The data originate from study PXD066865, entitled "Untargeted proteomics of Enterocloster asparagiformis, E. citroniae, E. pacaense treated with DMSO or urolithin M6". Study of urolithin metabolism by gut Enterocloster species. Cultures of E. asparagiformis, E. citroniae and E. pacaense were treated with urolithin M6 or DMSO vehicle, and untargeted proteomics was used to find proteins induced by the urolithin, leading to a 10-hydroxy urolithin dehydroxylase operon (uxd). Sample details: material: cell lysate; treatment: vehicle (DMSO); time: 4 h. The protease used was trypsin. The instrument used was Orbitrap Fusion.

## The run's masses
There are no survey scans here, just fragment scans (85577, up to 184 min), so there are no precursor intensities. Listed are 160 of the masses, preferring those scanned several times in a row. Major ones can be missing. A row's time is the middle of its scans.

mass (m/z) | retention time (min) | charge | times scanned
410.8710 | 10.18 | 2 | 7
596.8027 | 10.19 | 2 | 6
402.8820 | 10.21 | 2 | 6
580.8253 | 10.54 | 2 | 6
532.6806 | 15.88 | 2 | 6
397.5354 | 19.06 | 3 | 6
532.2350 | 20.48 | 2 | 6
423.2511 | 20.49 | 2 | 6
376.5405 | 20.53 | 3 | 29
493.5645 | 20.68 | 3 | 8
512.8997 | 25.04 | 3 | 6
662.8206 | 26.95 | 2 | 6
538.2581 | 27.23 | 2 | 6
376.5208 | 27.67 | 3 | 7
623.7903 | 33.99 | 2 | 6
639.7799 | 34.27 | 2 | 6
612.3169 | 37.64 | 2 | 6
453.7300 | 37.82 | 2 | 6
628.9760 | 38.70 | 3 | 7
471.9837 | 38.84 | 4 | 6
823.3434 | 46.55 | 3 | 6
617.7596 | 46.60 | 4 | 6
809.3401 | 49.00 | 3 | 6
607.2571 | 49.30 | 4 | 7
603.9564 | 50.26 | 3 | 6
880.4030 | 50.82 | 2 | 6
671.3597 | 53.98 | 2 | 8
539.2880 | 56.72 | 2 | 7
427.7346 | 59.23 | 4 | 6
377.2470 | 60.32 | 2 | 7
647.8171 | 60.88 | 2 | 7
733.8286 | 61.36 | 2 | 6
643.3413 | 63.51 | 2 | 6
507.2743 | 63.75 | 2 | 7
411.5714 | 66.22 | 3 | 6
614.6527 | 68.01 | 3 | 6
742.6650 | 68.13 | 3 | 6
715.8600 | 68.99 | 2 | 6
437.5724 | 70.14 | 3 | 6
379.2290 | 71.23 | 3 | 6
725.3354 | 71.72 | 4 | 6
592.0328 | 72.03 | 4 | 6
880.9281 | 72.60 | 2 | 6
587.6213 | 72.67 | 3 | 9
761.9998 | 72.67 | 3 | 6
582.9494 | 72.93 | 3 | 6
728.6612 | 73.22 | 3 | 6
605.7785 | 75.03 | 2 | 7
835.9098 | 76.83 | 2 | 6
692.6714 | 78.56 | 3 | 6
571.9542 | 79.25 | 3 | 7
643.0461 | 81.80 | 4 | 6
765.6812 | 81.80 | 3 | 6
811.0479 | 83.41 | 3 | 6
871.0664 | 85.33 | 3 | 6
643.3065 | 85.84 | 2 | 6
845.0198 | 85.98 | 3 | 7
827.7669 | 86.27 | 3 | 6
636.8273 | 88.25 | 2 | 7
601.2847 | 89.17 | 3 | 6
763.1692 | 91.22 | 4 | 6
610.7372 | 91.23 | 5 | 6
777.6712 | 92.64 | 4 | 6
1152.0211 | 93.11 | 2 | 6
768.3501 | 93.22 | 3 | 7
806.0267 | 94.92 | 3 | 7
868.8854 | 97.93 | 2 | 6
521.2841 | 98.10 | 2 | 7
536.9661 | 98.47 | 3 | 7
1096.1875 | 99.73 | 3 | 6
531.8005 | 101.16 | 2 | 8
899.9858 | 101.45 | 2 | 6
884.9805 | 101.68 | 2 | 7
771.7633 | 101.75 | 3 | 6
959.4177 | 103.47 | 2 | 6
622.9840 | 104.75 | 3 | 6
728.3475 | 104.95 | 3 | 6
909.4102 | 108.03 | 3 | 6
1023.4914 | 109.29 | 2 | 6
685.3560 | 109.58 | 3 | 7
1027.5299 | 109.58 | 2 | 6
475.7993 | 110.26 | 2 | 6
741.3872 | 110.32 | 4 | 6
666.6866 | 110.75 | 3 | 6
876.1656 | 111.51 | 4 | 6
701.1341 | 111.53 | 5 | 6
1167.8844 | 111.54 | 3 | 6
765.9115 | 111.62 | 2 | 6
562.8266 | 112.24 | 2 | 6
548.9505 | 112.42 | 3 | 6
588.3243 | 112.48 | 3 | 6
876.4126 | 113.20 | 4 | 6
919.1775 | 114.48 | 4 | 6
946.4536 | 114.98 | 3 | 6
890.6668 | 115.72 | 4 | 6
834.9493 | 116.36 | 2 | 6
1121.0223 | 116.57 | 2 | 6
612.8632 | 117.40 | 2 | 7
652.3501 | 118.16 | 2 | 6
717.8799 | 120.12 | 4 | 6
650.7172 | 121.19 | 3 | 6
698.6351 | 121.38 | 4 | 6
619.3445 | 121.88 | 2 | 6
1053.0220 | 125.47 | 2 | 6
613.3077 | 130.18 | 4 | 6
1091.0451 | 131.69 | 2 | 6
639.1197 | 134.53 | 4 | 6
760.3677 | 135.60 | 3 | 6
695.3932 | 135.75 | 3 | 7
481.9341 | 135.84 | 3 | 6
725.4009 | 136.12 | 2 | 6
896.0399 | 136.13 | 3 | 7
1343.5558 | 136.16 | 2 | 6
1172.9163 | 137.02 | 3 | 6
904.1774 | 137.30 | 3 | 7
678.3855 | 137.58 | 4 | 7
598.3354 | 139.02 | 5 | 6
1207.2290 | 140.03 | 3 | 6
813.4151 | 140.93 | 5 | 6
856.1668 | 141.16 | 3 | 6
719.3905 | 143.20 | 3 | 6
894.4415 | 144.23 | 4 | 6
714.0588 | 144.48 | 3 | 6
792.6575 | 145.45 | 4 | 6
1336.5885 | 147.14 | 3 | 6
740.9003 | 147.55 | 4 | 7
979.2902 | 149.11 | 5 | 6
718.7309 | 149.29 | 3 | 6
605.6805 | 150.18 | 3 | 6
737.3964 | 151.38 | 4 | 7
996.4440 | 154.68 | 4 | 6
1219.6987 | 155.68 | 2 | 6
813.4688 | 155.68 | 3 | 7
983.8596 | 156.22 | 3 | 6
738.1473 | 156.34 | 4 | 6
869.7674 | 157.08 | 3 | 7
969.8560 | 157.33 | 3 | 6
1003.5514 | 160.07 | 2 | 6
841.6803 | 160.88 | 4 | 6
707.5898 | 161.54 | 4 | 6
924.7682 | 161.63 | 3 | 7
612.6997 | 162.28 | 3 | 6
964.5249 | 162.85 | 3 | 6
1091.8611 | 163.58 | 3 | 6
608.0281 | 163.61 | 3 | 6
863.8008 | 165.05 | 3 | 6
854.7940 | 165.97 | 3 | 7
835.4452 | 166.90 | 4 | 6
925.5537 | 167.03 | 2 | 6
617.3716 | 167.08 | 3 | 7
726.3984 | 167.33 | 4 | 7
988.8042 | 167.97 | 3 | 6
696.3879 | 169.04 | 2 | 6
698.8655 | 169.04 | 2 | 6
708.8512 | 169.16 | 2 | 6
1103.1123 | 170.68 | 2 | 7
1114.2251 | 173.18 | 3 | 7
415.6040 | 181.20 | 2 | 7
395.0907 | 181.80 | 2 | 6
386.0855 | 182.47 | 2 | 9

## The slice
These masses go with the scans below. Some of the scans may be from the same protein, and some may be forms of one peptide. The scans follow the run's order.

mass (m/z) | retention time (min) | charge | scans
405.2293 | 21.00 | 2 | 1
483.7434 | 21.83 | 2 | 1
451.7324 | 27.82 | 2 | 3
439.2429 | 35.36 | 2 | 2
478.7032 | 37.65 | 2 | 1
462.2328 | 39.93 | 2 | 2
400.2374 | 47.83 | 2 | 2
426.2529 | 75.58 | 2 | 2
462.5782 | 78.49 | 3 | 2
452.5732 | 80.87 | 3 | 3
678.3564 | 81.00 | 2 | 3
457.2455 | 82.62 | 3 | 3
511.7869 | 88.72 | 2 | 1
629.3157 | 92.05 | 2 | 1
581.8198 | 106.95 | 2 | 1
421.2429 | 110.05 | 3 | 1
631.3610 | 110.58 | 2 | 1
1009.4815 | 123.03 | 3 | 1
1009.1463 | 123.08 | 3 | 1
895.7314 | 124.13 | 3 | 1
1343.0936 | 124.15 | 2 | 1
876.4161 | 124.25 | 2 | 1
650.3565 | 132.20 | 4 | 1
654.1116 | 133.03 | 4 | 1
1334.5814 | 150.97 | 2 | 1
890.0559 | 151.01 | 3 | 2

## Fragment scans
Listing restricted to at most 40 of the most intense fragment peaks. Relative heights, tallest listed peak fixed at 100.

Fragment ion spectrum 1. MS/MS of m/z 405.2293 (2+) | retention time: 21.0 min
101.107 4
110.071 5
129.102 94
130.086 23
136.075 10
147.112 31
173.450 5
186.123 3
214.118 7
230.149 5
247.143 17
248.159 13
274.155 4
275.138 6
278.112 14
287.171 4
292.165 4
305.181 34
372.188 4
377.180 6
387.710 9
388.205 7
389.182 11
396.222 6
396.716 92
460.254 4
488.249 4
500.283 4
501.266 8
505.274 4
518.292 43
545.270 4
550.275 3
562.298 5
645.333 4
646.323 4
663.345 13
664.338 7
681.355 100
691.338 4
Peak labels: [(147.112, "y(1)+"), (248.159, "y(2)+"), (305.181, "y(3)+"), (518.292, "y(5)+"), (681.355, "y(6)+"), (292.165, "b(2)+"), (505.274, "b(4)+"), (562.298, "b(5)+"), (663.345, "b(6)+"), (129.102, "y(1)-H2O+"), (130.086, "y(1)-NH3+"), (230.149, "y(2)-H2O+"), (287.171, "y(3)-H2O+"), (500.283, "y(5)-H2O+"), (501.266, "y(5)-NH3+"), (274.155, "b(2)-H2O+"), (275.138, "b(2)-NH3+"), (389.182, "b(3)-NH3+"), (488.249, "b(4)-NH3+"), (545.270, "b(5)-NH3+"), (645.333, "b(6)-H2O+"), (646.323, "b(6)-NH3+"), (101.107, "a(1)+"), (396.222, "parent-H2O++"), (396.716, "parent-NH3++"), (186.123, "int(NV-CO)"), (214.118, "int(NV)"), (278.112, "int(YN)"), (372.188, "int(NVGT)"), (377.180, "int(YNV)"), (136.075, "imm Y")]
Assignment: KYNVGTK - 99%
Source protein: 2-dehydro-3-deoxygluconokinase (ABID13_001087, A0A3E2VLF0, Enterocloster citroniae)

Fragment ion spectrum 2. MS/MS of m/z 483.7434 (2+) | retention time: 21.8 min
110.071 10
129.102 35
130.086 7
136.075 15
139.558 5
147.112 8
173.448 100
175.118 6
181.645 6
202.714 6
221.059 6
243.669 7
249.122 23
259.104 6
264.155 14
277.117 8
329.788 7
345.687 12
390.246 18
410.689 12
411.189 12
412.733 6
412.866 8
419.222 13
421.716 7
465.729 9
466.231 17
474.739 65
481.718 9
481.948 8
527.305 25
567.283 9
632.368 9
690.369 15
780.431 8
Peak labels: [(147.112, "y(1)+"), (390.246, "y(3)+"), (527.305, "y(4)+"), (264.155, "y(4)++"), (690.369, "y(5)+"), (345.687, "y(5)++"), (419.222, "y(6)++"), (277.117, "b(2)+"), (410.689, "b(6)++"), (129.102, "y(1)-H2O+"), (130.086, "y(1)-NH3+"), (259.104, "b(2)-H2O+"), (249.122, "a(2)+"), (474.739, "parent-H2O++"), (110.071, "imm H"), (136.075, "imm Y"), (411.189, "b(6)++ isotope")]
Assignment: EFYHSRK - 85%
Source protein: 2-dehydro-3-deoxygluconokinase (ABID13_001087, A0A3E2VLF0, Enterocloster citroniae)

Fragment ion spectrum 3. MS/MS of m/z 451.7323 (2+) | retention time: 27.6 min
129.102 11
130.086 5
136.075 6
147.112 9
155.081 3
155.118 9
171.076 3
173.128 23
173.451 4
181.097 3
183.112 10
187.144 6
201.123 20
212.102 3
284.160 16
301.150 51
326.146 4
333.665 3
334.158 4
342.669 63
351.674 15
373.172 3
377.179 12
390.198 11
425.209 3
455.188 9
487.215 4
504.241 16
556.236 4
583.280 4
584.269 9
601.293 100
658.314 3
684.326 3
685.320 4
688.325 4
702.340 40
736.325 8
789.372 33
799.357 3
Peak labels: [(147.112, "y(1)+"), (390.198, "y(3)+"), (504.241, "y(4)+"), (601.293, "y(5)+"), (301.150, "y(5)++"), (702.340, "y(6)+"), (351.674, "y(6)++"), (789.372, "y(7)+"), (201.123, "b(2)+"), (129.102, "y(1)-H2O+"), (130.086, "y(1)-NH3+"), (373.172, "y(3)-NH3+"), (487.215, "y(4)-NH3+"), (583.280, "y(5)-H2O+"), (584.269, "y(5)-NH3+"), (684.326, "y(6)-H2O+"), (685.320, "y(6)-NH3+"), (342.669, "y(6)-H2O++"), (183.112, "b(2)-H2O+"), (284.160, "b(3)-H2O+"), (173.128, "a(2)+"), (212.102, "int(PN)"), (326.146, "int(PNN)"), (455.188, "int(PNNE)")]
Assignment: LSTPNNEK - 99%
Source protein: 2-dehydro-3-deoxygluconokinase (ABID13_001087, A0A3E2VLF0, Enterocloster citroniae)

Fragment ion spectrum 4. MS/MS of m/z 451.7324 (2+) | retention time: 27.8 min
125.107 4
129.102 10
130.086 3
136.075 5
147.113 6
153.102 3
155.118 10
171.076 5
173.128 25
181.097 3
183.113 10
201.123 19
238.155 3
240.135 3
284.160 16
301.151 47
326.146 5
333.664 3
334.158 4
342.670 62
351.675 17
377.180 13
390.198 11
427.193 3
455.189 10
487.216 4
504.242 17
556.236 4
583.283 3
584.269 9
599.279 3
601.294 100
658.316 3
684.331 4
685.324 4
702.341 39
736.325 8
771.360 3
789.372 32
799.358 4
The same precursor as scan 3 and at about the same time. The peaks in common include scan 3's y(1)+, y(3)+, y(4)+, y(5)+, y(5)++, y(6)+, y(6)++ and y(7)+.
Peak labels: [(147.113, "y(1)+"), (390.198, "y(3)+"), (504.242, "y(4)+"), (601.294, "y(5)+"), (301.151, "y(5)++"), (702.341, "y(6)+"), (351.675, "y(6)++"), (789.372, "y(7)+"), (201.123, "b(2)+"), (129.102, "y(1)-H2O+"), (130.086, "y(1)-NH3+"), (487.216, "y(4)-NH3+"), (583.283, "y(5)-H2O+"), (584.269, "y(5)-NH3+"), (684.331, "y(6)-H2O+"), (342.670, "y(6)-H2O++"), (771.360, "y(7)-H2O+"), (183.113, "b(2)-H2O+"), (284.160, "b(3)-H2O+"), (173.128, "a(2)+"), (326.146, "int(PNN)"), (427.193, "int(TPNN)"), (455.189, "int(PNNE)")]
Assignment: LSTPNNEK - 99%
Source protein: 2-dehydro-3-deoxygluconokinase (ABID13_001087, A0A3E2VLF0, Enterocloster citroniae)

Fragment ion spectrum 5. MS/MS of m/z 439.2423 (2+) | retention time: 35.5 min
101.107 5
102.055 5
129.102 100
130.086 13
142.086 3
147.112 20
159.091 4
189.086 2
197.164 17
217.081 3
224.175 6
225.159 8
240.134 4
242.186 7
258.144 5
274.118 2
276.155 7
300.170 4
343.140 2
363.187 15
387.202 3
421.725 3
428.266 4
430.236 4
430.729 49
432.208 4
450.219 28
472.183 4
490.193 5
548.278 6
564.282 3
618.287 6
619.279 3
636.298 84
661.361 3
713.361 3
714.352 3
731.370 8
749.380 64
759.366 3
Peak labels: [(147.112, "y(1)+"), (276.155, "y(2)+"), (363.187, "y(3)+"), (450.219, "y(4)+"), (636.298, "y(5)+"), (749.380, "y(6)+"), (242.186, "b(2)+"), (428.266, "b(3)+"), (731.370, "b(6)+"), (129.102, "y(1)-H2O+"), (130.086, "y(1)-NH3+"), (258.144, "y(2)-H2O+"), (432.208, "y(4)-H2O+"), (618.287, "y(5)-H2O+"), (224.175, "b(2)-H2O+"), (225.159, "b(2)-NH3+"), (713.361, "b(6)-H2O+"), (101.107, "a(1)+"), (430.236, "parent-H2O++"), (430.729, "parent-NH3++"), (189.086, "int(SE-CO)"), (217.081, "int(SE)"), (274.118, "int(WS)"), (300.170, "int(LW)"), (387.202, "int(LWS)"), (490.193, "int(WSSE)"), (102.055, "imm E"), (159.091, "imm W")]
Assignment: KLWSSEK - 99%
Source protein: 2-dehydro-3-deoxygluconokinase (ABID13_001087, A0A3E2VLF0, Enterocloster citroniae)

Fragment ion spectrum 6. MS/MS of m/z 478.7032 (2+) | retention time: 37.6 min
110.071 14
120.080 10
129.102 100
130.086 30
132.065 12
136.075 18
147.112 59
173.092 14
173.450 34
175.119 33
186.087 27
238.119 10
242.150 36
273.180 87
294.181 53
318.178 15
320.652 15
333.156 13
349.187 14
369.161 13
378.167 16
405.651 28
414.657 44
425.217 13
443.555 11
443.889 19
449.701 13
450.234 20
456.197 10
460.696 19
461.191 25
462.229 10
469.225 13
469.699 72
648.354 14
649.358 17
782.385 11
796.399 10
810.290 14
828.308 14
Peak labels: nothing assigned
Assignment: no reliable match

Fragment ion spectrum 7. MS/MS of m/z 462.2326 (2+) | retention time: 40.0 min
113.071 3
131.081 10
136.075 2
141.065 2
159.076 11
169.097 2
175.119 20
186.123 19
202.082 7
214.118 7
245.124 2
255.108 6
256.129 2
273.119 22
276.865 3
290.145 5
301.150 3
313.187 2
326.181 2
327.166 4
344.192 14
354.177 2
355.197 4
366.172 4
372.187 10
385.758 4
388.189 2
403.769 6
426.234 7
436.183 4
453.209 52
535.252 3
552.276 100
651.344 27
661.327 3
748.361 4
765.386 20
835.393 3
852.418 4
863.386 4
Peak labels: [(175.119, "y(1)+"), (290.145, "y(2)+"), (453.209, "y(3)+"), (552.276, "y(4)+"), (651.344, "y(5)+"), (765.386, "y(6)+"), (852.418, "y(7)+"), (159.076, "b(2)+"), (273.119, "b(3)+"), (372.187, "b(4)+"), (436.183, "y(3)-NH3+"), (535.252, "y(4)-NH3+"), (748.361, "y(6)-NH3+"), (835.393, "y(7)-NH3+"), (141.065, "b(2)-H2O+"), (255.108, "b(3)-H2O+"), (354.177, "b(4)-H2O+"), (131.081, "a(2)+"), (245.124, "a(3)+"), (344.192, "a(4)+"), (186.123, "int(NV-CO)"), (202.082, "int(SN)"), (214.118, "int(NV)"), (301.150, "int(SNV)"), (313.187, "int(NVV)"), (136.075, "imm Y")]
Assignment: ASNVVYDR - 99%
Source protein: 2-dehydro-3-deoxygluconokinase (ABID13_001087, A0A3E2VLF0, Enterocloster citroniae)

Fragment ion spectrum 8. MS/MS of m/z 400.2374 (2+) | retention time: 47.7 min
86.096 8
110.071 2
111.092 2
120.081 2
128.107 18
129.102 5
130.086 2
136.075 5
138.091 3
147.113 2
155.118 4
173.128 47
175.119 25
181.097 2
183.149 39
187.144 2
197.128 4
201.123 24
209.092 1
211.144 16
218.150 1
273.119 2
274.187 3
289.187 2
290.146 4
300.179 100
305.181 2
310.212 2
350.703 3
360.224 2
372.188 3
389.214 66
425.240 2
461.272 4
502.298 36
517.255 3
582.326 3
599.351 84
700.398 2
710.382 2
Peak labels: [(175.119, "y(1)+"), (290.146, "y(2)+"), (389.214, "y(3)+"), (502.298, "y(4)+"), (599.351, "y(5)+"), (300.179, "y(5)++"), (700.398, "y(6)+"), (350.703, "y(6)++"), (201.123, "b(2)+"), (273.119, "y(2)-NH3+"), (372.188, "y(3)-NH3+"), (582.326, "y(5)-NH3+"), (173.128, "a(2)+"), (183.149, "int(PI-CO)"), (211.144, "int(PI)"), (310.212, "int(PIV)"), (425.240, "int(PIVD)"), (86.096, "imm L/I")]
Assignment: VTPIVDR - 98%
Source protein: 2-dehydro-3-deoxygluconokinase (ABID13_001087, A0A3E2VLF0, Enterocloster citroniae)

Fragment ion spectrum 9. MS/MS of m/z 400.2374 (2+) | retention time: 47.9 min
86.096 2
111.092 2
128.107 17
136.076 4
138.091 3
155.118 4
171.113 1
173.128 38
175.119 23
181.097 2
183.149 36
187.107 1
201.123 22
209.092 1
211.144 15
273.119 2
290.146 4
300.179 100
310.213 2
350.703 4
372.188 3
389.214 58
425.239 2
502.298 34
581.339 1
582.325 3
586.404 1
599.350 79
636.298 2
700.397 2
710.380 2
The same precursor as scan 8 and at about the same time. Recurring here: that scan's y(1)+, y(2)+, y(3)+, y(4)+, y(5)+, y(5)++, y(6)+ and y(6)++.
Peak labels: [(175.119, "y(1)+"), (290.146, "y(2)+"), (389.214, "y(3)+"), (502.298, "y(4)+"), (599.350, "y(5)+"), (300.179, "y(5)++"), (700.397, "y(6)+"), (350.703, "y(6)++"), (201.123, "b(2)+"), (273.119, "y(2)-NH3+"), (372.188, "y(3)-NH3+"), (581.339, "y(5)-H2O+"), (582.325, "y(5)-NH3+"), (173.128, "a(2)+"), (183.149, "int(PI-CO)"), (211.144, "int(PI)"), (310.213, "int(PIV)"), (425.239, "int(PIVD)"), (86.096, "imm L/I")]
Assignment: VTPIVDR - 98%
Source protein: 2-dehydro-3-deoxygluconokinase (ABID13_001087, A0A3E2VLF0, Enterocloster citroniae)

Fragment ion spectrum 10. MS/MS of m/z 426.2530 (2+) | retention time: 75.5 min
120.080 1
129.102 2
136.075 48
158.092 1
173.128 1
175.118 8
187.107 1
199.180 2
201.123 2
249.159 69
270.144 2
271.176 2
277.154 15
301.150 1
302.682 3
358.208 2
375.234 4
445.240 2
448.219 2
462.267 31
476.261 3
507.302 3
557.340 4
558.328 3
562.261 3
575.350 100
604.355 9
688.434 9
Peak labels: [(175.118, "y(1)+"), (375.234, "y(3)+"), (462.267, "y(4)+"), (575.350, "y(5)+"), (688.434, "y(6)+"), (277.154, "b(2)+"), (158.092, "y(1)-NH3+"), (271.176, "y(2)-NH3+"), (358.208, "y(3)-NH3+"), (445.240, "y(4)-NH3+"), (557.340, "y(5)-H2O+"), (558.328, "y(5)-NH3+"), (249.159, "a(2)+"), (173.128, "int(IS-CO)"), (201.123, "int(IS)"), (136.075, "imm Y")]
Assignment: YIISSLR - 99%
Source protein: 2-dehydro-3-deoxygluconokinase (ABID13_001087, A0A3E2VLF0, Enterocloster citroniae)

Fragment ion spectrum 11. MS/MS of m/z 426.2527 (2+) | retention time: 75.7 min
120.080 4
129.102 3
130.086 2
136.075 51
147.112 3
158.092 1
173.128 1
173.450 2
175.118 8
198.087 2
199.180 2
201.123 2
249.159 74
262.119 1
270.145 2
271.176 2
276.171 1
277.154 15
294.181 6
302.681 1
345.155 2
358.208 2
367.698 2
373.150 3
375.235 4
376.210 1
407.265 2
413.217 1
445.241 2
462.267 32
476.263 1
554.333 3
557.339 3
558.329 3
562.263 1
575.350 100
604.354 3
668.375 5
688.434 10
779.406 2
Same precursor as scan 10 and at about the same time. The peaks in common include scan 10's b(2)+, y(1)+, y(3)+, y(4)+, y(5)+ and y(6)+.
Peak labels: [(175.118, "y(1)+"), (375.235, "y(3)+"), (462.267, "y(4)+"), (575.350, "y(5)+"), (688.434, "y(6)+"), (277.154, "b(2)+"), (158.092, "y(1)-NH3+"), (271.176, "y(2)-NH3+"), (358.208, "y(3)-NH3+"), (445.241, "y(4)-NH3+"), (557.339, "y(5)-H2O+"), (558.329, "y(5)-NH3+"), (249.159, "a(2)+"), (173.128, "int(IS-CO)"), (201.123, "int(IS)"), (136.075, "imm Y")]
Assignment: YIISSLR - 99%
Source protein: 2-dehydro-3-deoxygluconokinase (ABID13_001087, A0A3E2VLF0, Enterocloster citroniae)

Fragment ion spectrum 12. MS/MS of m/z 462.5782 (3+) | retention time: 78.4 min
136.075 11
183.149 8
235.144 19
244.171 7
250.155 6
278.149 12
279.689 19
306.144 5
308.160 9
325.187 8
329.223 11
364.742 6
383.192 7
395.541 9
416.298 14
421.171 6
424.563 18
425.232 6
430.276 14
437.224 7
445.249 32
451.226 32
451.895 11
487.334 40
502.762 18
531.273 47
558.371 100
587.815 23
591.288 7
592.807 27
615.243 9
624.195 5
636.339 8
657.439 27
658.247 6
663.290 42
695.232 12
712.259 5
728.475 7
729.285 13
Peak labels: [(416.298, "y(3)+"), (487.334, "y(4)+"), (244.171, "y(4)++"), (558.371, "y(5)+"), (279.689, "y(5)++"), (657.439, "y(6)+"), (329.223, "y(6)++"), (728.475, "y(7)+"), (364.742, "y(7)++"), (445.249, "y(8)++"), (502.762, "y(9)++"), (531.273, "y(10)++"), (587.815, "y(11)++"), (636.339, "y(12)++"), (424.563, "y(12)+++"), (325.187, "b(3)+"), (658.247, "b(6)+"), (729.285, "b(7)+"), (308.160, "b(3)-NH3+"), (712.259, "b(7)-NH3+"), (383.192, "int(PIGD)"), (615.243, "int(PIGDC[+58.0055]A)")]
Assignment: NPIGDC[+58.0055]AVAALRK - 90%
Source protein: 2-dehydro-3-deoxygluconokinase (ABID13_001087, A0A3E2VLF0, Enterocloster citroniae)

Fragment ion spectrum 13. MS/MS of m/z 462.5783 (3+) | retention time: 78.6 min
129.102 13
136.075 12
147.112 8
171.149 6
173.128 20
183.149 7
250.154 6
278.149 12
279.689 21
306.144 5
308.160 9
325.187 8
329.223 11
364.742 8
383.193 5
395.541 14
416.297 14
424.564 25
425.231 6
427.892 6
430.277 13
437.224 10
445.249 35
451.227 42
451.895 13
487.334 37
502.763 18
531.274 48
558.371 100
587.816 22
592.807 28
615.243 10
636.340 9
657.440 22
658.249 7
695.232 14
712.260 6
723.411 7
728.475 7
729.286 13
The same precursor as scan 12 and at about the same time. The peaks in common include scan 12's y(7)+, y(7)++, y(8)++, y(9)++, y(10)++, y(11)++, y(12)++ and y(12)+++.
Peak labels: [(147.112, "y(1)+"), (416.297, "y(3)+"), (487.334, "y(4)+"), (558.371, "y(5)+"), (279.689, "y(5)++"), (657.440, "y(6)+"), (329.223, "y(6)++"), (728.475, "y(7)+"), (364.742, "y(7)++"), (445.249, "y(8)++"), (502.763, "y(9)++"), (531.274, "y(10)++"), (587.816, "y(11)++"), (636.340, "y(12)++"), (424.564, "y(12)+++"), (325.187, "b(3)+"), (658.249, "b(6)+"), (729.286, "b(7)+"), (129.102, "y(1)-H2O+"), (308.160, "b(3)-NH3+"), (712.260, "b(7)-NH3+"), (383.193, "int(PIGD)"), (615.243, "int(PIGDC[+58.0055]A)")]
Assignment: NPIGDC[+58.0055]AVAALRK - 90%
Source protein: 2-dehydro-3-deoxygluconokinase (ABID13_001087, A0A3E2VLF0, Enterocloster citroniae)

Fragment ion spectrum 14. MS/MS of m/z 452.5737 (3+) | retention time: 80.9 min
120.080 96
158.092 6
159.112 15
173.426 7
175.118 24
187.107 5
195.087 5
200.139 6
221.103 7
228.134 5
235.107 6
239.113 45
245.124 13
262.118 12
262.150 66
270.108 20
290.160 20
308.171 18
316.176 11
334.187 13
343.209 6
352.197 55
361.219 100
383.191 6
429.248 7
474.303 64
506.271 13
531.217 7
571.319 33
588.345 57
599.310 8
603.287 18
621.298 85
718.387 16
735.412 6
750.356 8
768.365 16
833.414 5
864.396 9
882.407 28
Peak labels: [(175.118, "y(1)+"), (262.150, "y(2)+"), (361.219, "y(3)+"), (474.303, "y(4)+"), (588.345, "y(5)+"), (735.412, "y(6)+"), (239.113, "b(2)+"), (352.197, "b(3)+"), (506.271, "b(5)+"), (621.298, "b(6)+"), (768.365, "b(7)+"), (882.407, "b(8)+"), (158.092, "y(1)-NH3+"), (245.124, "y(2)-NH3+"), (343.209, "y(3)-H2O+"), (571.319, "y(5)-NH3+"), (718.387, "y(6)-NH3+"), (833.414, "y(7)-NH3+"), (221.103, "b(2)-H2O+"), (334.187, "b(3)-H2O+"), (603.287, "b(6)-H2O+"), (750.356, "b(7)-H2O+"), (864.396, "b(8)-H2O+"), (159.112, "int(VS-CO)"), (187.107, "int(VS)"), (200.139, "int(NL-CO)"), (228.134, "int(NL)"), (262.118, "int(FN)"), (270.108, "int(PGD)"), (383.191, "int(IPGD)"), (531.217, "int(PGDFN)"), (120.080, "imm F")]
Assignment: HTIPGDFNLVSR - 99%
Source protein: 2-dehydro-3-deoxygluconokinase (ABID13_001087, A0A3E2VLF0, Enterocloster citroniae)

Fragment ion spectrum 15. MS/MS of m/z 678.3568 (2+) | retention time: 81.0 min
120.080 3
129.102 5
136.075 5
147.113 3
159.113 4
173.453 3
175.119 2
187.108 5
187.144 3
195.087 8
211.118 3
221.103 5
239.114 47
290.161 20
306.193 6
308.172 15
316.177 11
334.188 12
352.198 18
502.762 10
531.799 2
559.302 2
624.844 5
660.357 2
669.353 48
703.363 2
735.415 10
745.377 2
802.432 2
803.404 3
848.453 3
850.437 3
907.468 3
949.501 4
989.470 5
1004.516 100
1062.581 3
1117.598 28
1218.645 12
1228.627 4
The same neutral mass as scan 14, at another charge and at about the same time. The peaks in common include that scan's b(2)+, b(3)+, y(1)+ and y(6)+.
Peak labels: [(175.119, "y(1)+"), (735.415, "y(6)+"), (850.437, "y(7)+"), (907.468, "y(8)+"), (1004.516, "y(9)+"), (502.762, "y(9)++"), (1117.598, "y(10)+"), (559.302, "y(10)++"), (1218.645, "y(11)+"), (239.114, "b(2)+"), (352.198, "b(3)+"), (221.103, "b(2)-H2O+"), (334.188, "b(3)-H2O+"), (211.118, "a(2)+"), (669.353, "parent-H2O++"), (159.113, "int(VS-CO)"), (187.108, "int(VS)"), (120.080, "imm F")]
Assignment: HTIPGDFNLVSR - 99%
Source protein: 2-dehydro-3-deoxygluconokinase (ABID13_001087, A0A3E2VLF0, Enterocloster citroniae)

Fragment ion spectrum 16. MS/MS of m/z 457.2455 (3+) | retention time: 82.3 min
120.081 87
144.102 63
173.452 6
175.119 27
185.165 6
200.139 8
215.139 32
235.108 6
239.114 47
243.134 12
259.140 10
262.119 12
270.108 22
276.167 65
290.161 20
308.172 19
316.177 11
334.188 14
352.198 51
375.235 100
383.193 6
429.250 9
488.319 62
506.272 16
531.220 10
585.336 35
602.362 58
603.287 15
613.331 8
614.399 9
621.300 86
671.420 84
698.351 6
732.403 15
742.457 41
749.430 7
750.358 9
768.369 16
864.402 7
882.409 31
Peak labels: [(175.119, "y(1)+"), (276.167, "y(2)+"), (375.235, "y(3)+"), (488.319, "y(4)+"), (602.362, "y(5)+"), (749.430, "y(6)+"), (239.114, "b(2)+"), (352.198, "b(3)+"), (506.272, "b(5)+"), (621.300, "b(6)+"), (768.369, "b(7)+"), (882.409, "b(8)+"), (259.140, "y(2)-NH3+"), (585.336, "y(5)-NH3+"), (732.403, "y(6)-NH3+"), (334.188, "b(3)-H2O+"), (603.287, "b(6)-H2O+"), (750.358, "b(7)-H2O+"), (864.402, "b(8)-H2O+"), (215.139, "int(TI)"), (262.119, "int(FN)"), (270.108, "int(PGD)"), (383.193, "int(IPGD)"), (531.220, "int(PGDFN)"), (120.081, "imm F")]
Assignment: HTIPGDFNLVTR - 99%
Source protein: a variant or close relative of 2-dehydro-3-deoxygluconokinase (ABID13_001087, A0A3E2VLF0, Enterocloster citroniae)

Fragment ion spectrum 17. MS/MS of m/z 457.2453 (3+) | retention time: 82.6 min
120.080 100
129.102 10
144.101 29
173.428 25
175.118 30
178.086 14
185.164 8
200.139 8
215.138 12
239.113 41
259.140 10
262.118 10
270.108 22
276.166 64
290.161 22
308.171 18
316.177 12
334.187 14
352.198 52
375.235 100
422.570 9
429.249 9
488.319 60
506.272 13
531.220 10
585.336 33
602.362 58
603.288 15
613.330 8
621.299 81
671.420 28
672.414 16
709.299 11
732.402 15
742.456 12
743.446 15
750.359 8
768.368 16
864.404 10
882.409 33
The same precursor as scan 16 and at about the same time. The peaks in common include scan 16's b(6)+, b(7)+, b(8)+, y(1)+, y(2)+, y(3)+, y(4)+ and y(5)+.
Peak labels: [(175.118, "y(1)+"), (276.166, "y(2)+"), (375.235, "y(3)+"), (488.319, "y(4)+"), (602.362, "y(5)+"), (239.113, "b(2)+"), (352.198, "b(3)+"), (506.272, "b(5)+"), (621.299, "b(6)+"), (768.368, "b(7)+"), (882.409, "b(8)+"), (259.140, "y(2)-NH3+"), (585.336, "y(5)-NH3+"), (732.402, "y(6)-NH3+"), (334.187, "b(3)-H2O+"), (603.288, "b(6)-H2O+"), (750.359, "b(7)-H2O+"), (864.404, "b(8)-H2O+"), (215.138, "int(TI)"), (262.118, "int(FN)"), (270.108, "int(PGD)"), (531.220, "int(PGDFN)"), (120.080, "imm F")]
Assignment: HTIPGDFNLVTR - 99%
Source protein: a variant or close relative of 2-dehydro-3-deoxygluconokinase (ABID13_001087, A0A3E2VLF0, Enterocloster citroniae)

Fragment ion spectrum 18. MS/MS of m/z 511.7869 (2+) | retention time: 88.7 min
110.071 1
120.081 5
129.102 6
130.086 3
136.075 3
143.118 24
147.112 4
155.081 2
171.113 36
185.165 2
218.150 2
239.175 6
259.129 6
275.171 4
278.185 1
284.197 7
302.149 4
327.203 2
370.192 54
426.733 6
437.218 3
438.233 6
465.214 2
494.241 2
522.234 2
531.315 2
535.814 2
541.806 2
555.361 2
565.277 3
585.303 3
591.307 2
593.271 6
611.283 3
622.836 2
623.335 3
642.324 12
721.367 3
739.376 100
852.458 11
Peak labels: [(147.112, "y(1)+"), (218.150, "y(2)+"), (275.171, "y(3)+"), (438.233, "y(4)+"), (585.303, "y(5)+"), (642.324, "y(6)+"), (739.376, "y(7)+"), (370.192, "y(7)++"), (852.458, "y(8)+"), (426.733, "y(8)++"), (171.113, "b(2)+"), (284.197, "b(3)+"), (129.102, "y(1)-H2O+"), (130.086, "y(1)-NH3+"), (143.118, "a(2)+"), (155.081, "int(PG)"), (302.149, "int(PGF)"), (465.214, "int(PGFY)"), (522.234, "int(PGFYG)"), (593.271, "int(PGFYGA)"), (120.081, "imm F"), (136.075, "imm Y")]
Assignment: AVIPGFYGAK - 99%
Source protein: Aspartokinase (CLOSTASPAR_03068, C0D1D0, [Clostridium] asparagiforme)

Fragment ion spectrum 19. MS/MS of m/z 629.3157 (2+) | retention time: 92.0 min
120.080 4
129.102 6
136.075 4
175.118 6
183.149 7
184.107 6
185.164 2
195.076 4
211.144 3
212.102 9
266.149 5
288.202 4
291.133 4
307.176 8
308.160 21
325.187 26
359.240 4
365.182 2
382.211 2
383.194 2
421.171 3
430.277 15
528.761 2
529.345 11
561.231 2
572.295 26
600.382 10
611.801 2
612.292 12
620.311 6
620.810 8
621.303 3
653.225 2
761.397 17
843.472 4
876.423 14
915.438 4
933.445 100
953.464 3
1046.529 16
Compared with scan 12, the neutral mass is about 128.10 Da lighter. Recurring here: scan 12's b(3)+. Moved by the same mass: that scan's y(3)+ to 288.202 (y(2)+ here), y(4)+ to 359.240 (y(3)+ here), y(5)+ to 430.277 (y(4)+ here), y(6)+ to 529.345 (y(5)+ here), y(7)+ to 600.382 (y(6)+ here).
Peak labels: [(175.118, "y(1)+"), (288.202, "y(2)+"), (359.240, "y(3)+"), (430.277, "y(4)+"), (529.345, "y(5)+"), (600.382, "y(6)+"), (761.397, "y(7)+"), (876.423, "y(8)+"), (933.445, "y(9)+"), (1046.529, "y(10)+"), (572.295, "y(11)++"), (212.102, "b(2)+"), (325.187, "b(3)+"), (382.211, "b(4)+"), (915.438, "y(9)-H2O+"), (195.076, "b(2)-NH3+"), (307.176, "b(3)-H2O+"), (308.160, "b(3)-NH3+"), (365.182, "b(4)-NH3+"), (184.107, "a(2)+"), (620.311, "parent-H2O++"), (183.149, "int(PI-CO)"), (211.144, "int(PI)"), (383.194, "int(PIGD)"), (620.810, "parent-H2O++ isotope")]
Assignment: NPIGDC[+58.0055]AVAALR - 90%
Source protein: 2-dehydro-3-deoxygluconokinase (ABID13_001087, A0A3E2VLF0, Enterocloster citroniae)

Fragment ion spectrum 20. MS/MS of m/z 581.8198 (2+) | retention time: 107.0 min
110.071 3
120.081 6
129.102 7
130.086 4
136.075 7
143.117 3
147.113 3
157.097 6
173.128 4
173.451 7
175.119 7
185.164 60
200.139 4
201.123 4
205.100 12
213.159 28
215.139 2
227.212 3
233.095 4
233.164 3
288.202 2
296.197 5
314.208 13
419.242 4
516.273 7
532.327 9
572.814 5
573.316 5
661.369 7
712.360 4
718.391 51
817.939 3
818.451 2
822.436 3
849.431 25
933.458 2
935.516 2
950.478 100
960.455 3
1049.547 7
Peak labels: [(175.119, "y(1)+"), (288.202, "y(2)+"), (419.242, "y(3)+"), (532.327, "y(4)+"), (661.369, "y(5)+"), (718.391, "y(6)+"), (849.431, "y(7)+"), (950.478, "y(8)+"), (1049.547, "y(9)+"), (213.159, "b(2)+"), (314.208, "b(3)+"), (933.458, "y(8)-NH3+"), (516.273, "y(9)-H2O++"), (296.197, "b(3)-H2O+"), (185.164, "a(2)+"), (572.814, "parent-H2O++"), (173.128, "int(VT-CO)"), (201.123, "int(VT)"), (205.100, "int(TM-CO)"), (233.095, "int(TM)"), (573.316, "parent-H2O++ isotope")]
Assignment: IVTMGEIMLR - 99%
Source protein: 2-dehydro-3-deoxygluconokinase (ABID13_001087, A0A3E2VLF0, Enterocloster citroniae)

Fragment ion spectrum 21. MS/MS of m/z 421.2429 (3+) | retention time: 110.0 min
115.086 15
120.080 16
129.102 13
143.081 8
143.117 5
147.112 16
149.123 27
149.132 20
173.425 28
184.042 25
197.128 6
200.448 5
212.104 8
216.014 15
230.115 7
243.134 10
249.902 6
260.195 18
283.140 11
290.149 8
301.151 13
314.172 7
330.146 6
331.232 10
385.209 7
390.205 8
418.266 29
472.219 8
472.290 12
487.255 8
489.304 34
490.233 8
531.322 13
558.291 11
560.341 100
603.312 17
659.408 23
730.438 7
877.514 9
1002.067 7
Peak labels: [(147.112, "y(1)+"), (260.195, "y(2)+"), (331.232, "y(3)+"), (418.266, "y(4)+"), (489.304, "y(5)+"), (560.341, "y(6)+"), (659.408, "y(7)+"), (730.438, "y(8)+"), (877.514, "y(9)+"), (143.081, "b(2)+"), (385.209, "b(4)+"), (603.312, "b(6)+"), (129.102, "y(1)-H2O+"), (115.086, "a(2)+"), (212.104, "int(AAS-H2O)"), (230.115, "int(AAS)"), (243.134, "int(LE)"), (301.151, "int(AASA)"), (314.172, "int(ALE)"), (390.205, "int(LEF)"), (120.080, "imm F")]
Assignment: AALEFAVAASALK - 99%
Source protein: 2-dehydro-3-deoxygluconokinase (ABID13_001087, A0A3E2VLF0, Enterocloster citroniae)

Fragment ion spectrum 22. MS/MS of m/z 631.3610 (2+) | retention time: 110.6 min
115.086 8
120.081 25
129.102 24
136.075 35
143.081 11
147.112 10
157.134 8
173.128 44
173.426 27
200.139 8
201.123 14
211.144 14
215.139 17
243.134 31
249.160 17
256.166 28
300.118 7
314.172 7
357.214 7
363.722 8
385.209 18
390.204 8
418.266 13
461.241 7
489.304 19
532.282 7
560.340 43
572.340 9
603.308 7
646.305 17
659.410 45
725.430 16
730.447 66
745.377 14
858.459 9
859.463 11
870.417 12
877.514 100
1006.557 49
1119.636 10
The same neutral mass as scan 21, in a different charge state. Recurring here: scan 21's b(6)+, y(1)+, y(4)+, y(5)+, y(6)+, y(7)+, y(8)+ and y(9)+.
Peak labels: [(147.112, "y(1)+"), (418.266, "y(4)+"), (489.304, "y(5)+"), (560.340, "y(6)+"), (659.410, "y(7)+"), (730.447, "y(8)+"), (877.514, "y(9)+"), (1006.557, "y(10)+"), (1119.636, "y(11)+"), (143.081, "b(2)+"), (256.166, "b(3)+"), (385.209, "b(4)+"), (532.282, "b(5)+"), (603.308, "b(6)+"), (129.102, "y(1)-H2O+"), (357.214, "y(8)-NH3++"), (115.086, "a(2)+"), (215.139, "int(LE-CO)"), (243.134, "int(LE)"), (314.172, "int(ALE)"), (390.204, "int(LEF)"), (461.241, "int(ALEF)"), (120.081, "imm F")]
Assignment: AALEFAVAASALK - 99%
Source protein: 2-dehydro-3-deoxygluconokinase (ABID13_001087, A0A3E2VLF0, Enterocloster citroniae)

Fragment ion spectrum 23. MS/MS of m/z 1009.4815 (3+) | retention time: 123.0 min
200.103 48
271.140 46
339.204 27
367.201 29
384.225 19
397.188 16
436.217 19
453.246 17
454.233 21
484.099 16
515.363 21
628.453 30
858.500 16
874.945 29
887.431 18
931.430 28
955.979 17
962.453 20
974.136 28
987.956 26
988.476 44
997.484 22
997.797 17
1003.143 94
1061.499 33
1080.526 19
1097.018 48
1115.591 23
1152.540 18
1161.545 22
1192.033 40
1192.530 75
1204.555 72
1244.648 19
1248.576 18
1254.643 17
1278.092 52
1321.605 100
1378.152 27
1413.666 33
Peak labels: [(515.363, "y(4)+"), (628.453, "y(5)+"), (858.500, "y(7)+"), (1115.591, "y(9)+"), (1244.648, "y(10)+"), (931.430, "y(15)++"), (987.956, "y(16)++"), (1061.499, "y(17)++"), (1097.018, "y(18)++"), (1204.555, "y(20)++"), (1278.092, "y(21)++"), (1321.605, "y(22)++"), (1378.152, "y(23)++"), (1413.666, "y(24)++"), (200.103, "b(2)+"), (271.140, "b(3)+"), (384.225, "b(4)+"), (1152.540, "y(19)-NH3++"), (367.201, "b(4)-NH3+"), (453.246, "b(5)-H2O+"), (454.233, "b(5)-NH3+"), (887.431, "b(9)-NH3+"), (1003.143, "parent-H2O+++")]
Assignment: QAALSFSQAFIDEEEDEQEDDIRIVK at M+1 - 99%
Source protein: Ribosome hibernation promoting factor (raiA, C0CVD1, [Clostridium] asparagiforme)

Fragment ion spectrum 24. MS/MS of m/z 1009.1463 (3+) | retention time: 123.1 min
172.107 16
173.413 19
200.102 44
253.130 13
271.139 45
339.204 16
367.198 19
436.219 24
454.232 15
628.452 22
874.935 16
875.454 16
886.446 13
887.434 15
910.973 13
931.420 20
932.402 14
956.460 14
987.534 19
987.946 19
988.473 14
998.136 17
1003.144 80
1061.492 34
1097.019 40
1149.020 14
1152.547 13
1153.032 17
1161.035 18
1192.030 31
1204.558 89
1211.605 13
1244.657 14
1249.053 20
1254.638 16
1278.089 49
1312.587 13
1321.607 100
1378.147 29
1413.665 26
Peak labels: [(628.452, "y(5)+"), (987.534, "y(8)+"), (1244.657, "y(10)+"), (931.420, "y(15)++"), (987.946, "y(16)++"), (1061.492, "y(17)++"), (1097.019, "y(18)++"), (1161.035, "y(19)++"), (1204.558, "y(20)++"), (1278.089, "y(21)++"), (1321.607, "y(22)++"), (1378.147, "y(23)++"), (1413.665, "y(24)++"), (200.102, "b(2)+"), (271.139, "b(3)+"), (1312.587, "y(22)-H2O++"), (253.130, "b(3)-H2O+"), (367.198, "b(4)-NH3+"), (454.232, "b(5)-NH3+"), (886.446, "b(9)-H2O+"), (887.434, "b(9)-NH3+"), (172.107, "a(2)+"), (1003.144, "parent-H2O+++")]
Assignment: QAALSFSQAFIDEEEDEQEDDIRIVK - 99%
Source protein: Ribosome hibernation promoting factor (raiA, C0CVD1, [Clostridium] asparagiforme)

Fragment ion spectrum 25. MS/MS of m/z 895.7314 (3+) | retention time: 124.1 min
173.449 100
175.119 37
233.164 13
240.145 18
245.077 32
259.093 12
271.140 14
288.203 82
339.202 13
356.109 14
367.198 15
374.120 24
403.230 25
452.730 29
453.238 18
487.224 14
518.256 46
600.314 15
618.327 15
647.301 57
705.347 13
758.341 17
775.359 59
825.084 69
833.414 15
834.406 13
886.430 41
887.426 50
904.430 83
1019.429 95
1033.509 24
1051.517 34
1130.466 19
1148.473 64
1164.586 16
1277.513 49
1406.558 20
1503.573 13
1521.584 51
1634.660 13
Relative to scan 24, this peptide measures about 340.24 Da lighter. Recurring here: scan 24's b(3)+. Moved by the same mass: scan 24's y(5)+ to 288.203 (y(2)+ here), y(8)+ to 647.301 (y(5)+ here).
Peak labels: [(175.119, "y(1)+"), (288.203, "y(2)+"), (403.230, "y(3)+"), (518.256, "y(4)+"), (647.301, "y(5)+"), (775.359, "y(6)+"), (1019.429, "y(8)+"), (1148.473, "y(9)+"), (1277.513, "y(10)+"), (1406.558, "y(11)+"), (1521.584, "y(12)+"), (1634.660, "y(13)+"), (271.140, "b(3)+"), (618.327, "b(6)+"), (833.414, "b(8)+"), (1051.517, "b(10)+"), (1130.466, "y(9)-H2O+"), (1503.573, "y(12)-H2O+"), (367.198, "b(4)-NH3+"), (600.314, "b(6)-H2O+"), (887.426, "b(9)-NH3+"), (1033.509, "b(10)-H2O+"), (245.077, "int(DE)"), (259.093, "int(EE)"), (356.109, "int(DEE-H2O)"), (374.120, "int(DEE)")]
Assignment: QAALSFSQAFIDEEEDEQEDDIR - 99%
Source protein: Ribosome hibernation promoting factor (raiA, C0CVD1, [Clostridium] asparagiforme)

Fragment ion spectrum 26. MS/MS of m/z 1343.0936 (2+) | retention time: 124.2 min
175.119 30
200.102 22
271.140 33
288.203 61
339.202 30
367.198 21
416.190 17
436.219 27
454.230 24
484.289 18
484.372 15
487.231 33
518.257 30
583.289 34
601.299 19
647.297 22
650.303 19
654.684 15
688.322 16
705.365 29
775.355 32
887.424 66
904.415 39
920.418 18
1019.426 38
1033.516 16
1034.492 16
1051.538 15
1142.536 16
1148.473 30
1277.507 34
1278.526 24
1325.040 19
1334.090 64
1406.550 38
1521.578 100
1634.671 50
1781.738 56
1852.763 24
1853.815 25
Same neutral mass as scan 25, in a different charge state and at about the same time. Shared peaks include that scan's y(5)+, y(6)+, y(8)+, y(9)+, y(10)+, y(11)+, y(12)+ and y(13)+.
Peak labels: [(175.119, "y(1)+"), (288.203, "y(2)+"), (518.257, "y(4)+"), (647.297, "y(5)+"), (775.355, "y(6)+"), (1019.426, "y(8)+"), (1148.473, "y(9)+"), (1277.507, "y(10)+"), (1406.550, "y(11)+"), (1521.578, "y(12)+"), (1634.671, "y(13)+"), (1781.738, "y(14)+"), (1852.763, "y(15)+"), (200.102, "b(2)+"), (271.140, "b(3)+"), (705.365, "b(7)+"), (367.198, "b(4)-NH3+"), (454.230, "b(5)-NH3+"), (601.299, "b(6)-NH3+"), (688.322, "b(7)-NH3+"), (887.424, "b(9)-NH3+"), (1033.516, "b(10)-H2O+"), (1034.492, "b(10)-NH3+"), (1334.090, "parent-H2O++")]
Assignment: QAALSFSQAFIDEEEDEQEDDIR - 99%
Source protein: Ribosome hibernation promoting factor (raiA, C0CVD1, [Clostridium] asparagiforme)

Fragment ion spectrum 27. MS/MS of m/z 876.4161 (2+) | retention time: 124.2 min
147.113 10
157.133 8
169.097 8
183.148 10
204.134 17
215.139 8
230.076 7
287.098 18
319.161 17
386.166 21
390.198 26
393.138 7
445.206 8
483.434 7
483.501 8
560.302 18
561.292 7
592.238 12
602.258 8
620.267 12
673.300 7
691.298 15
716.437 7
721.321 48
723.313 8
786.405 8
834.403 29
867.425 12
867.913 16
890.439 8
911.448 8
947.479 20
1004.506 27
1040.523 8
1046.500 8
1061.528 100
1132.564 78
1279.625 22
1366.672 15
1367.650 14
Peak labels: [(147.113, "y(1)+"), (204.134, "y(2)+"), (319.161, "y(3)+"), (390.198, "y(4)+"), (560.302, "y(6)+"), (721.321, "y(7)+"), (834.403, "y(8)+"), (947.479, "y(9)+"), (1004.506, "y(10)+"), (1061.528, "y(11)+"), (1132.564, "y(12)+"), (1279.625, "y(13)+"), (1366.672, "y(14)+"), (386.166, "b(5)+"), (620.267, "b(7)+"), (691.298, "b(8)+"), (602.258, "b(7)-H2O+"), (673.300, "b(8)-H2O+"), (230.076, "int(GGD)"), (287.098, "int(GGGD)")]
Assignment: VGGGDSFAGGLIC[+58.0055]GLADGK - 90%
Source protein: 2-dehydro-3-deoxygluconokinase (ABID13_001087, A0A3E2VLF0, Enterocloster citroniae)

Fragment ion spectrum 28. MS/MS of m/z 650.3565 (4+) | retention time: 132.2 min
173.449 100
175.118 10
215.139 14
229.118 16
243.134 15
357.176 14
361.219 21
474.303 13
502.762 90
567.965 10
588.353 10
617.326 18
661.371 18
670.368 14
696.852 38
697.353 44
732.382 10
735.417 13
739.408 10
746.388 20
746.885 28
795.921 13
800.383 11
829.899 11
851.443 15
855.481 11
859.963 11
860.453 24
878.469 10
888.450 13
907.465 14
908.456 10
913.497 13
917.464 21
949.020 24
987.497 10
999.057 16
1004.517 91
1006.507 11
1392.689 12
Compared with scan 14, the neutral mass is about 1242.70 Da heavier. Shared peaks include that scan's y(1)+, y(3)+, y(4)+, y(5)+ and y(6)+.
Peak labels: [(175.118, "y(1)+"), (361.219, "y(3)+"), (474.303, "y(4)+"), (588.353, "y(5)+"), (735.417, "y(6)+"), (907.465, "y(8)+"), (1004.517, "y(9)+"), (502.762, "y(9)++"), (913.497, "y(17)++"), (949.020, "y(18)++"), (987.497, "y(9)-NH3+")]
Assignment: AALEFAVAASALKHTIPGDFNLVSR - 90%
Source protein: 2-dehydro-3-deoxygluconokinase (ABID13_001087, A0A3E2VLF0, Enterocloster citroniae)

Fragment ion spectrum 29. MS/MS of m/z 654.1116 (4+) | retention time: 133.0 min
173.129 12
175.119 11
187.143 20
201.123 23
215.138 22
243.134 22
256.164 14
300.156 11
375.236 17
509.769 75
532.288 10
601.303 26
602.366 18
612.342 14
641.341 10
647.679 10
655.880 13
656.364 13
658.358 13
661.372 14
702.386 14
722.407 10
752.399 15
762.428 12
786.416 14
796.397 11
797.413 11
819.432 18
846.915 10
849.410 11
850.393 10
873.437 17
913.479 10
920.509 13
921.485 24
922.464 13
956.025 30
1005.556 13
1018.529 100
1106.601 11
Peak labels: [(175.119, "y(1)+"), (375.236, "y(3)+"), (602.366, "y(5)+"), (921.485, "y(8)+"), (1018.529, "y(9)+"), (509.769, "y(9)++"), (920.509, "y(17)++"), (956.025, "y(18)++"), (1005.556, "y(19)++"), (786.416, "y(22)+++"), (256.164, "b(3)+"), (702.386, "b(7)+"), (913.479, "b(10)-H2O+"), (173.129, "int(VT-CO)"), (187.143, "int(TI-CO)"), (201.123, "int(VT)"), (215.138, "int(TI)"), (243.134, "int(LE)")]
Assignment: AALEFAVAASALKHTIPGDFNLVTR at M+1 - 90%
Source protein: a variant or close relative of 2-dehydro-3-deoxygluconokinase (ABID13_001087, A0A3E2VLF0, Enterocloster citroniae)

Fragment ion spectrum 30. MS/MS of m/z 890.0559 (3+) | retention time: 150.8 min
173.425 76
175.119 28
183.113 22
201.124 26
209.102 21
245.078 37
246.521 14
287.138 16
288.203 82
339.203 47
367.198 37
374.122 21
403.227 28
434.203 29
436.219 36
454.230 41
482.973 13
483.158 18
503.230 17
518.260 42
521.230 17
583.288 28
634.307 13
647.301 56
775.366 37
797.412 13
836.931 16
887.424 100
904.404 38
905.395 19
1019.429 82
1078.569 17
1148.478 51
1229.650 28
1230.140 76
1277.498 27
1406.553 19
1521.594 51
Compared with scan 25, the neutral mass is about 17.03 Da lighter. The peaks in common include scan 25's y(4)+, y(5)+, y(6)+, y(8)+, y(9)+, y(10)+, y(11)+ and y(12)+.
Peak labels: [(175.119, "y(1)+"), (288.203, "y(2)+"), (403.227, "y(3)+"), (518.260, "y(4)+"), (647.301, "y(5)+"), (775.366, "y(6)+"), (904.404, "y(7)+"), (1019.429, "y(8)+"), (1148.478, "y(9)+"), (1277.498, "y(10)+"), (1406.553, "y(11)+"), (1521.594, "y(12)+"), (367.198, "b(4)+"), (454.230, "b(5)+"), (887.424, "b(9)+"), (436.219, "b(5)-H2O+"), (583.288, "b(6)-H2O+"), (339.203, "a(4)+"), (183.113, "int(LS-H2O)"), (201.124, "int(LS)"), (245.078, "int(DE)"), (287.138, "int(SQA)"), (374.122, "int(DEE)"), (434.203, "int(FSQA)")]
Assignment: [Gln->pyro-Glu]-QAALSFSQAFIDEEEDEQEDDIR - 99%
Source protein: Ribosome hibernation promoting factor (raiA, C0CVD1, [Clostridium] asparagiforme)

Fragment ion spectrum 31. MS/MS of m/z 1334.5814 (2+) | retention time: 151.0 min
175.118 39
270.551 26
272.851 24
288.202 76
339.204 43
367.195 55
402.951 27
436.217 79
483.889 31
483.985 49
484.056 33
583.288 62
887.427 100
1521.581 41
The same neutral mass as scan 30, in a different charge state and at about the same time. The peaks in common include scan 30's b(4)+, b(9)+, y(1)+, y(2)+ and y(12)+.
Peak labels: [(175.118, "y(1)+"), (288.202, "y(2)+"), (1521.581, "y(12)+"), (367.195, "b(4)+"), (887.427, "b(9)+"), (436.217, "b(5)-H2O+"), (583.288, "b(6)-H2O+"), (339.204, "a(4)+")]
Assignment: [Gln->pyro-Glu]-QAALSFSQAFIDEEEDEQEDDIR - 60%
Source protein: Ribosome hibernation promoting factor (raiA, C0CVD1, [Clostridium] asparagiforme), if the peptide is right

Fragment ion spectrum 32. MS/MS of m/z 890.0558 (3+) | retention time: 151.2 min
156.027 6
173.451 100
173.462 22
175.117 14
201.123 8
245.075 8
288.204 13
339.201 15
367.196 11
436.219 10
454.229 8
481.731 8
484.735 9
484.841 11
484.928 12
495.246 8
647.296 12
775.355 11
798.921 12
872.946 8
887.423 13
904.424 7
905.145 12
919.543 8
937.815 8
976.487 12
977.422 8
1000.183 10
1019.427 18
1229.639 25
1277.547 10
Same precursor as scan 30 and at about the same time. Shared peaks include scan 30's b(4)+, b(5)+, b(9)+, y(1)+, y(2)+, y(5)+, y(6)+ and y(8)+.
Peak labels: [(175.117, "y(1)+"), (288.204, "y(2)+"), (647.296, "y(5)+"), (775.355, "y(6)+"), (1019.427, "y(8)+"), (367.196, "b(4)+"), (454.229, "b(5)+"), (887.423, "b(9)+"), (436.219, "b(5)-H2O+"), (339.201, "a(4)+")]
Assignment: [Gln->pyro-Glu]-QAALSFSQAFIDEEEDEQEDDIR - 90%
Source protein: Ribosome hibernation promoting factor (raiA, C0CVD1, [Clostridium] asparagiforme)

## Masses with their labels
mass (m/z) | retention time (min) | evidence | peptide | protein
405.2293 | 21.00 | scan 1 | KYNVGTK | 2-dehydro-3-deoxygluconokinase (A0A3E2VLF0)
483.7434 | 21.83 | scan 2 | EFYHSRK | 2-dehydro-3-deoxygluconokinase (A0A3E2VLF0)
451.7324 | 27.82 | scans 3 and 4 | LSTPNNEK | 2-dehydro-3-deoxygluconokinase (A0A3E2VLF0)
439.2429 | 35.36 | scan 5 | KLWSSEK | 2-dehydro-3-deoxygluconokinase (A0A3E2VLF0)
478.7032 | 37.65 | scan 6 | unassigned | -
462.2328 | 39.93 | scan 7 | ASNVVYDR | 2-dehydro-3-deoxygluconokinase (A0A3E2VLF0)
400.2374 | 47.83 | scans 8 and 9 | VTPIVDR | 2-dehydro-3-deoxygluconokinase (A0A3E2VLF0)
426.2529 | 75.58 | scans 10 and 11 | YIISSLR | 2-dehydro-3-deoxygluconokinase (A0A3E2VLF0)
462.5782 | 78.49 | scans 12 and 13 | NPIGDC[+58.0055]AVAALRK | 2-dehydro-3-deoxygluconokinase (A0A3E2VLF0)
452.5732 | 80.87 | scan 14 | HTIPGDFNLVSR | 2-dehydro-3-deoxygluconokinase (A0A3E2VLF0)
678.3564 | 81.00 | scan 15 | HTIPGDFNLVSR | 2-dehydro-3-deoxygluconokinase (A0A3E2VLF0)
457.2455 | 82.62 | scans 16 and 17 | HTIPGDFNLVTR | a variant or close relative of 2-dehydro-3-deoxygluconokinase (A0A3E2VLF0)
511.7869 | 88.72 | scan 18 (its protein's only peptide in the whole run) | AVIPGFYGAK | Aspartokinase (C0D1D0) (rests on one peptide)
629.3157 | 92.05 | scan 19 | NPIGDC[+58.0055]AVAALR | 2-dehydro-3-deoxygluconokinase (A0A3E2VLF0)
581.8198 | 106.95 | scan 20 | IVTMGEIMLR | 2-dehydro-3-deoxygluconokinase (A0A3E2VLF0)
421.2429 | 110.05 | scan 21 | AALEFAVAASALK | 2-dehydro-3-deoxygluconokinase (A0A3E2VLF0)
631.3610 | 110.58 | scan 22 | AALEFAVAASALK | 2-dehydro-3-deoxygluconokinase (A0A3E2VLF0)
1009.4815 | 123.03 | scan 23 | QAALSFSQAFIDEEEDEQEDDIRIVK at M+1 | raiA
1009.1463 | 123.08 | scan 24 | QAALSFSQAFIDEEEDEQEDDIRIVK | raiA
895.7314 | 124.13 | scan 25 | QAALSFSQAFIDEEEDEQEDDIR | raiA
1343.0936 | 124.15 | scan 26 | QAALSFSQAFIDEEEDEQEDDIR | raiA
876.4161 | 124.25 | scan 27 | VGGGDSFAGGLIC[+58.0055]GLADGK | 2-dehydro-3-deoxygluconokinase (A0A3E2VLF0)
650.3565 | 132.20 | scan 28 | AALEFAVAASALKHTIPGDFNLVSR | 2-dehydro-3-deoxygluconokinase (A0A3E2VLF0)
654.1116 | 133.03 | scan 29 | AALEFAVAASALKHTIPGDFNLVTR at M+1 | a variant or close relative of 2-dehydro-3-deoxygluconokinase (A0A3E2VLF0)
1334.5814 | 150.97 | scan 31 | [Gln->pyro-Glu]-QAALSFSQAFIDEEEDEQEDDIR (uncertain) | raiA, if the peptide is right
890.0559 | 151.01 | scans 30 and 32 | [Gln->pyro-Glu]-QAALSFSQAFIDEEEDEQEDDIR | raiA

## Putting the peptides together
- Scans 1, 2, 3, 4, 5, 7, 8, 9, 10, 11, 12, 13, 14, 15, 16, 17, 19, 20, 21, 22, 27, 28 and 29: 16 peptides of 2-dehydro-3-deoxygluconokinase (ABID13_001087, A0A3E2VLF0, Enterocloster citroniae) or of its close relatives.
- Scans 23, 24, 25, 26, 30 and 32: 2 peptides of Ribosome hibernation promoting factor (raiA, C0CVD1, [Clostridium] asparagiforme). These scans cover residues 97-122 of its 176 residues. Scan 31 may belong here too.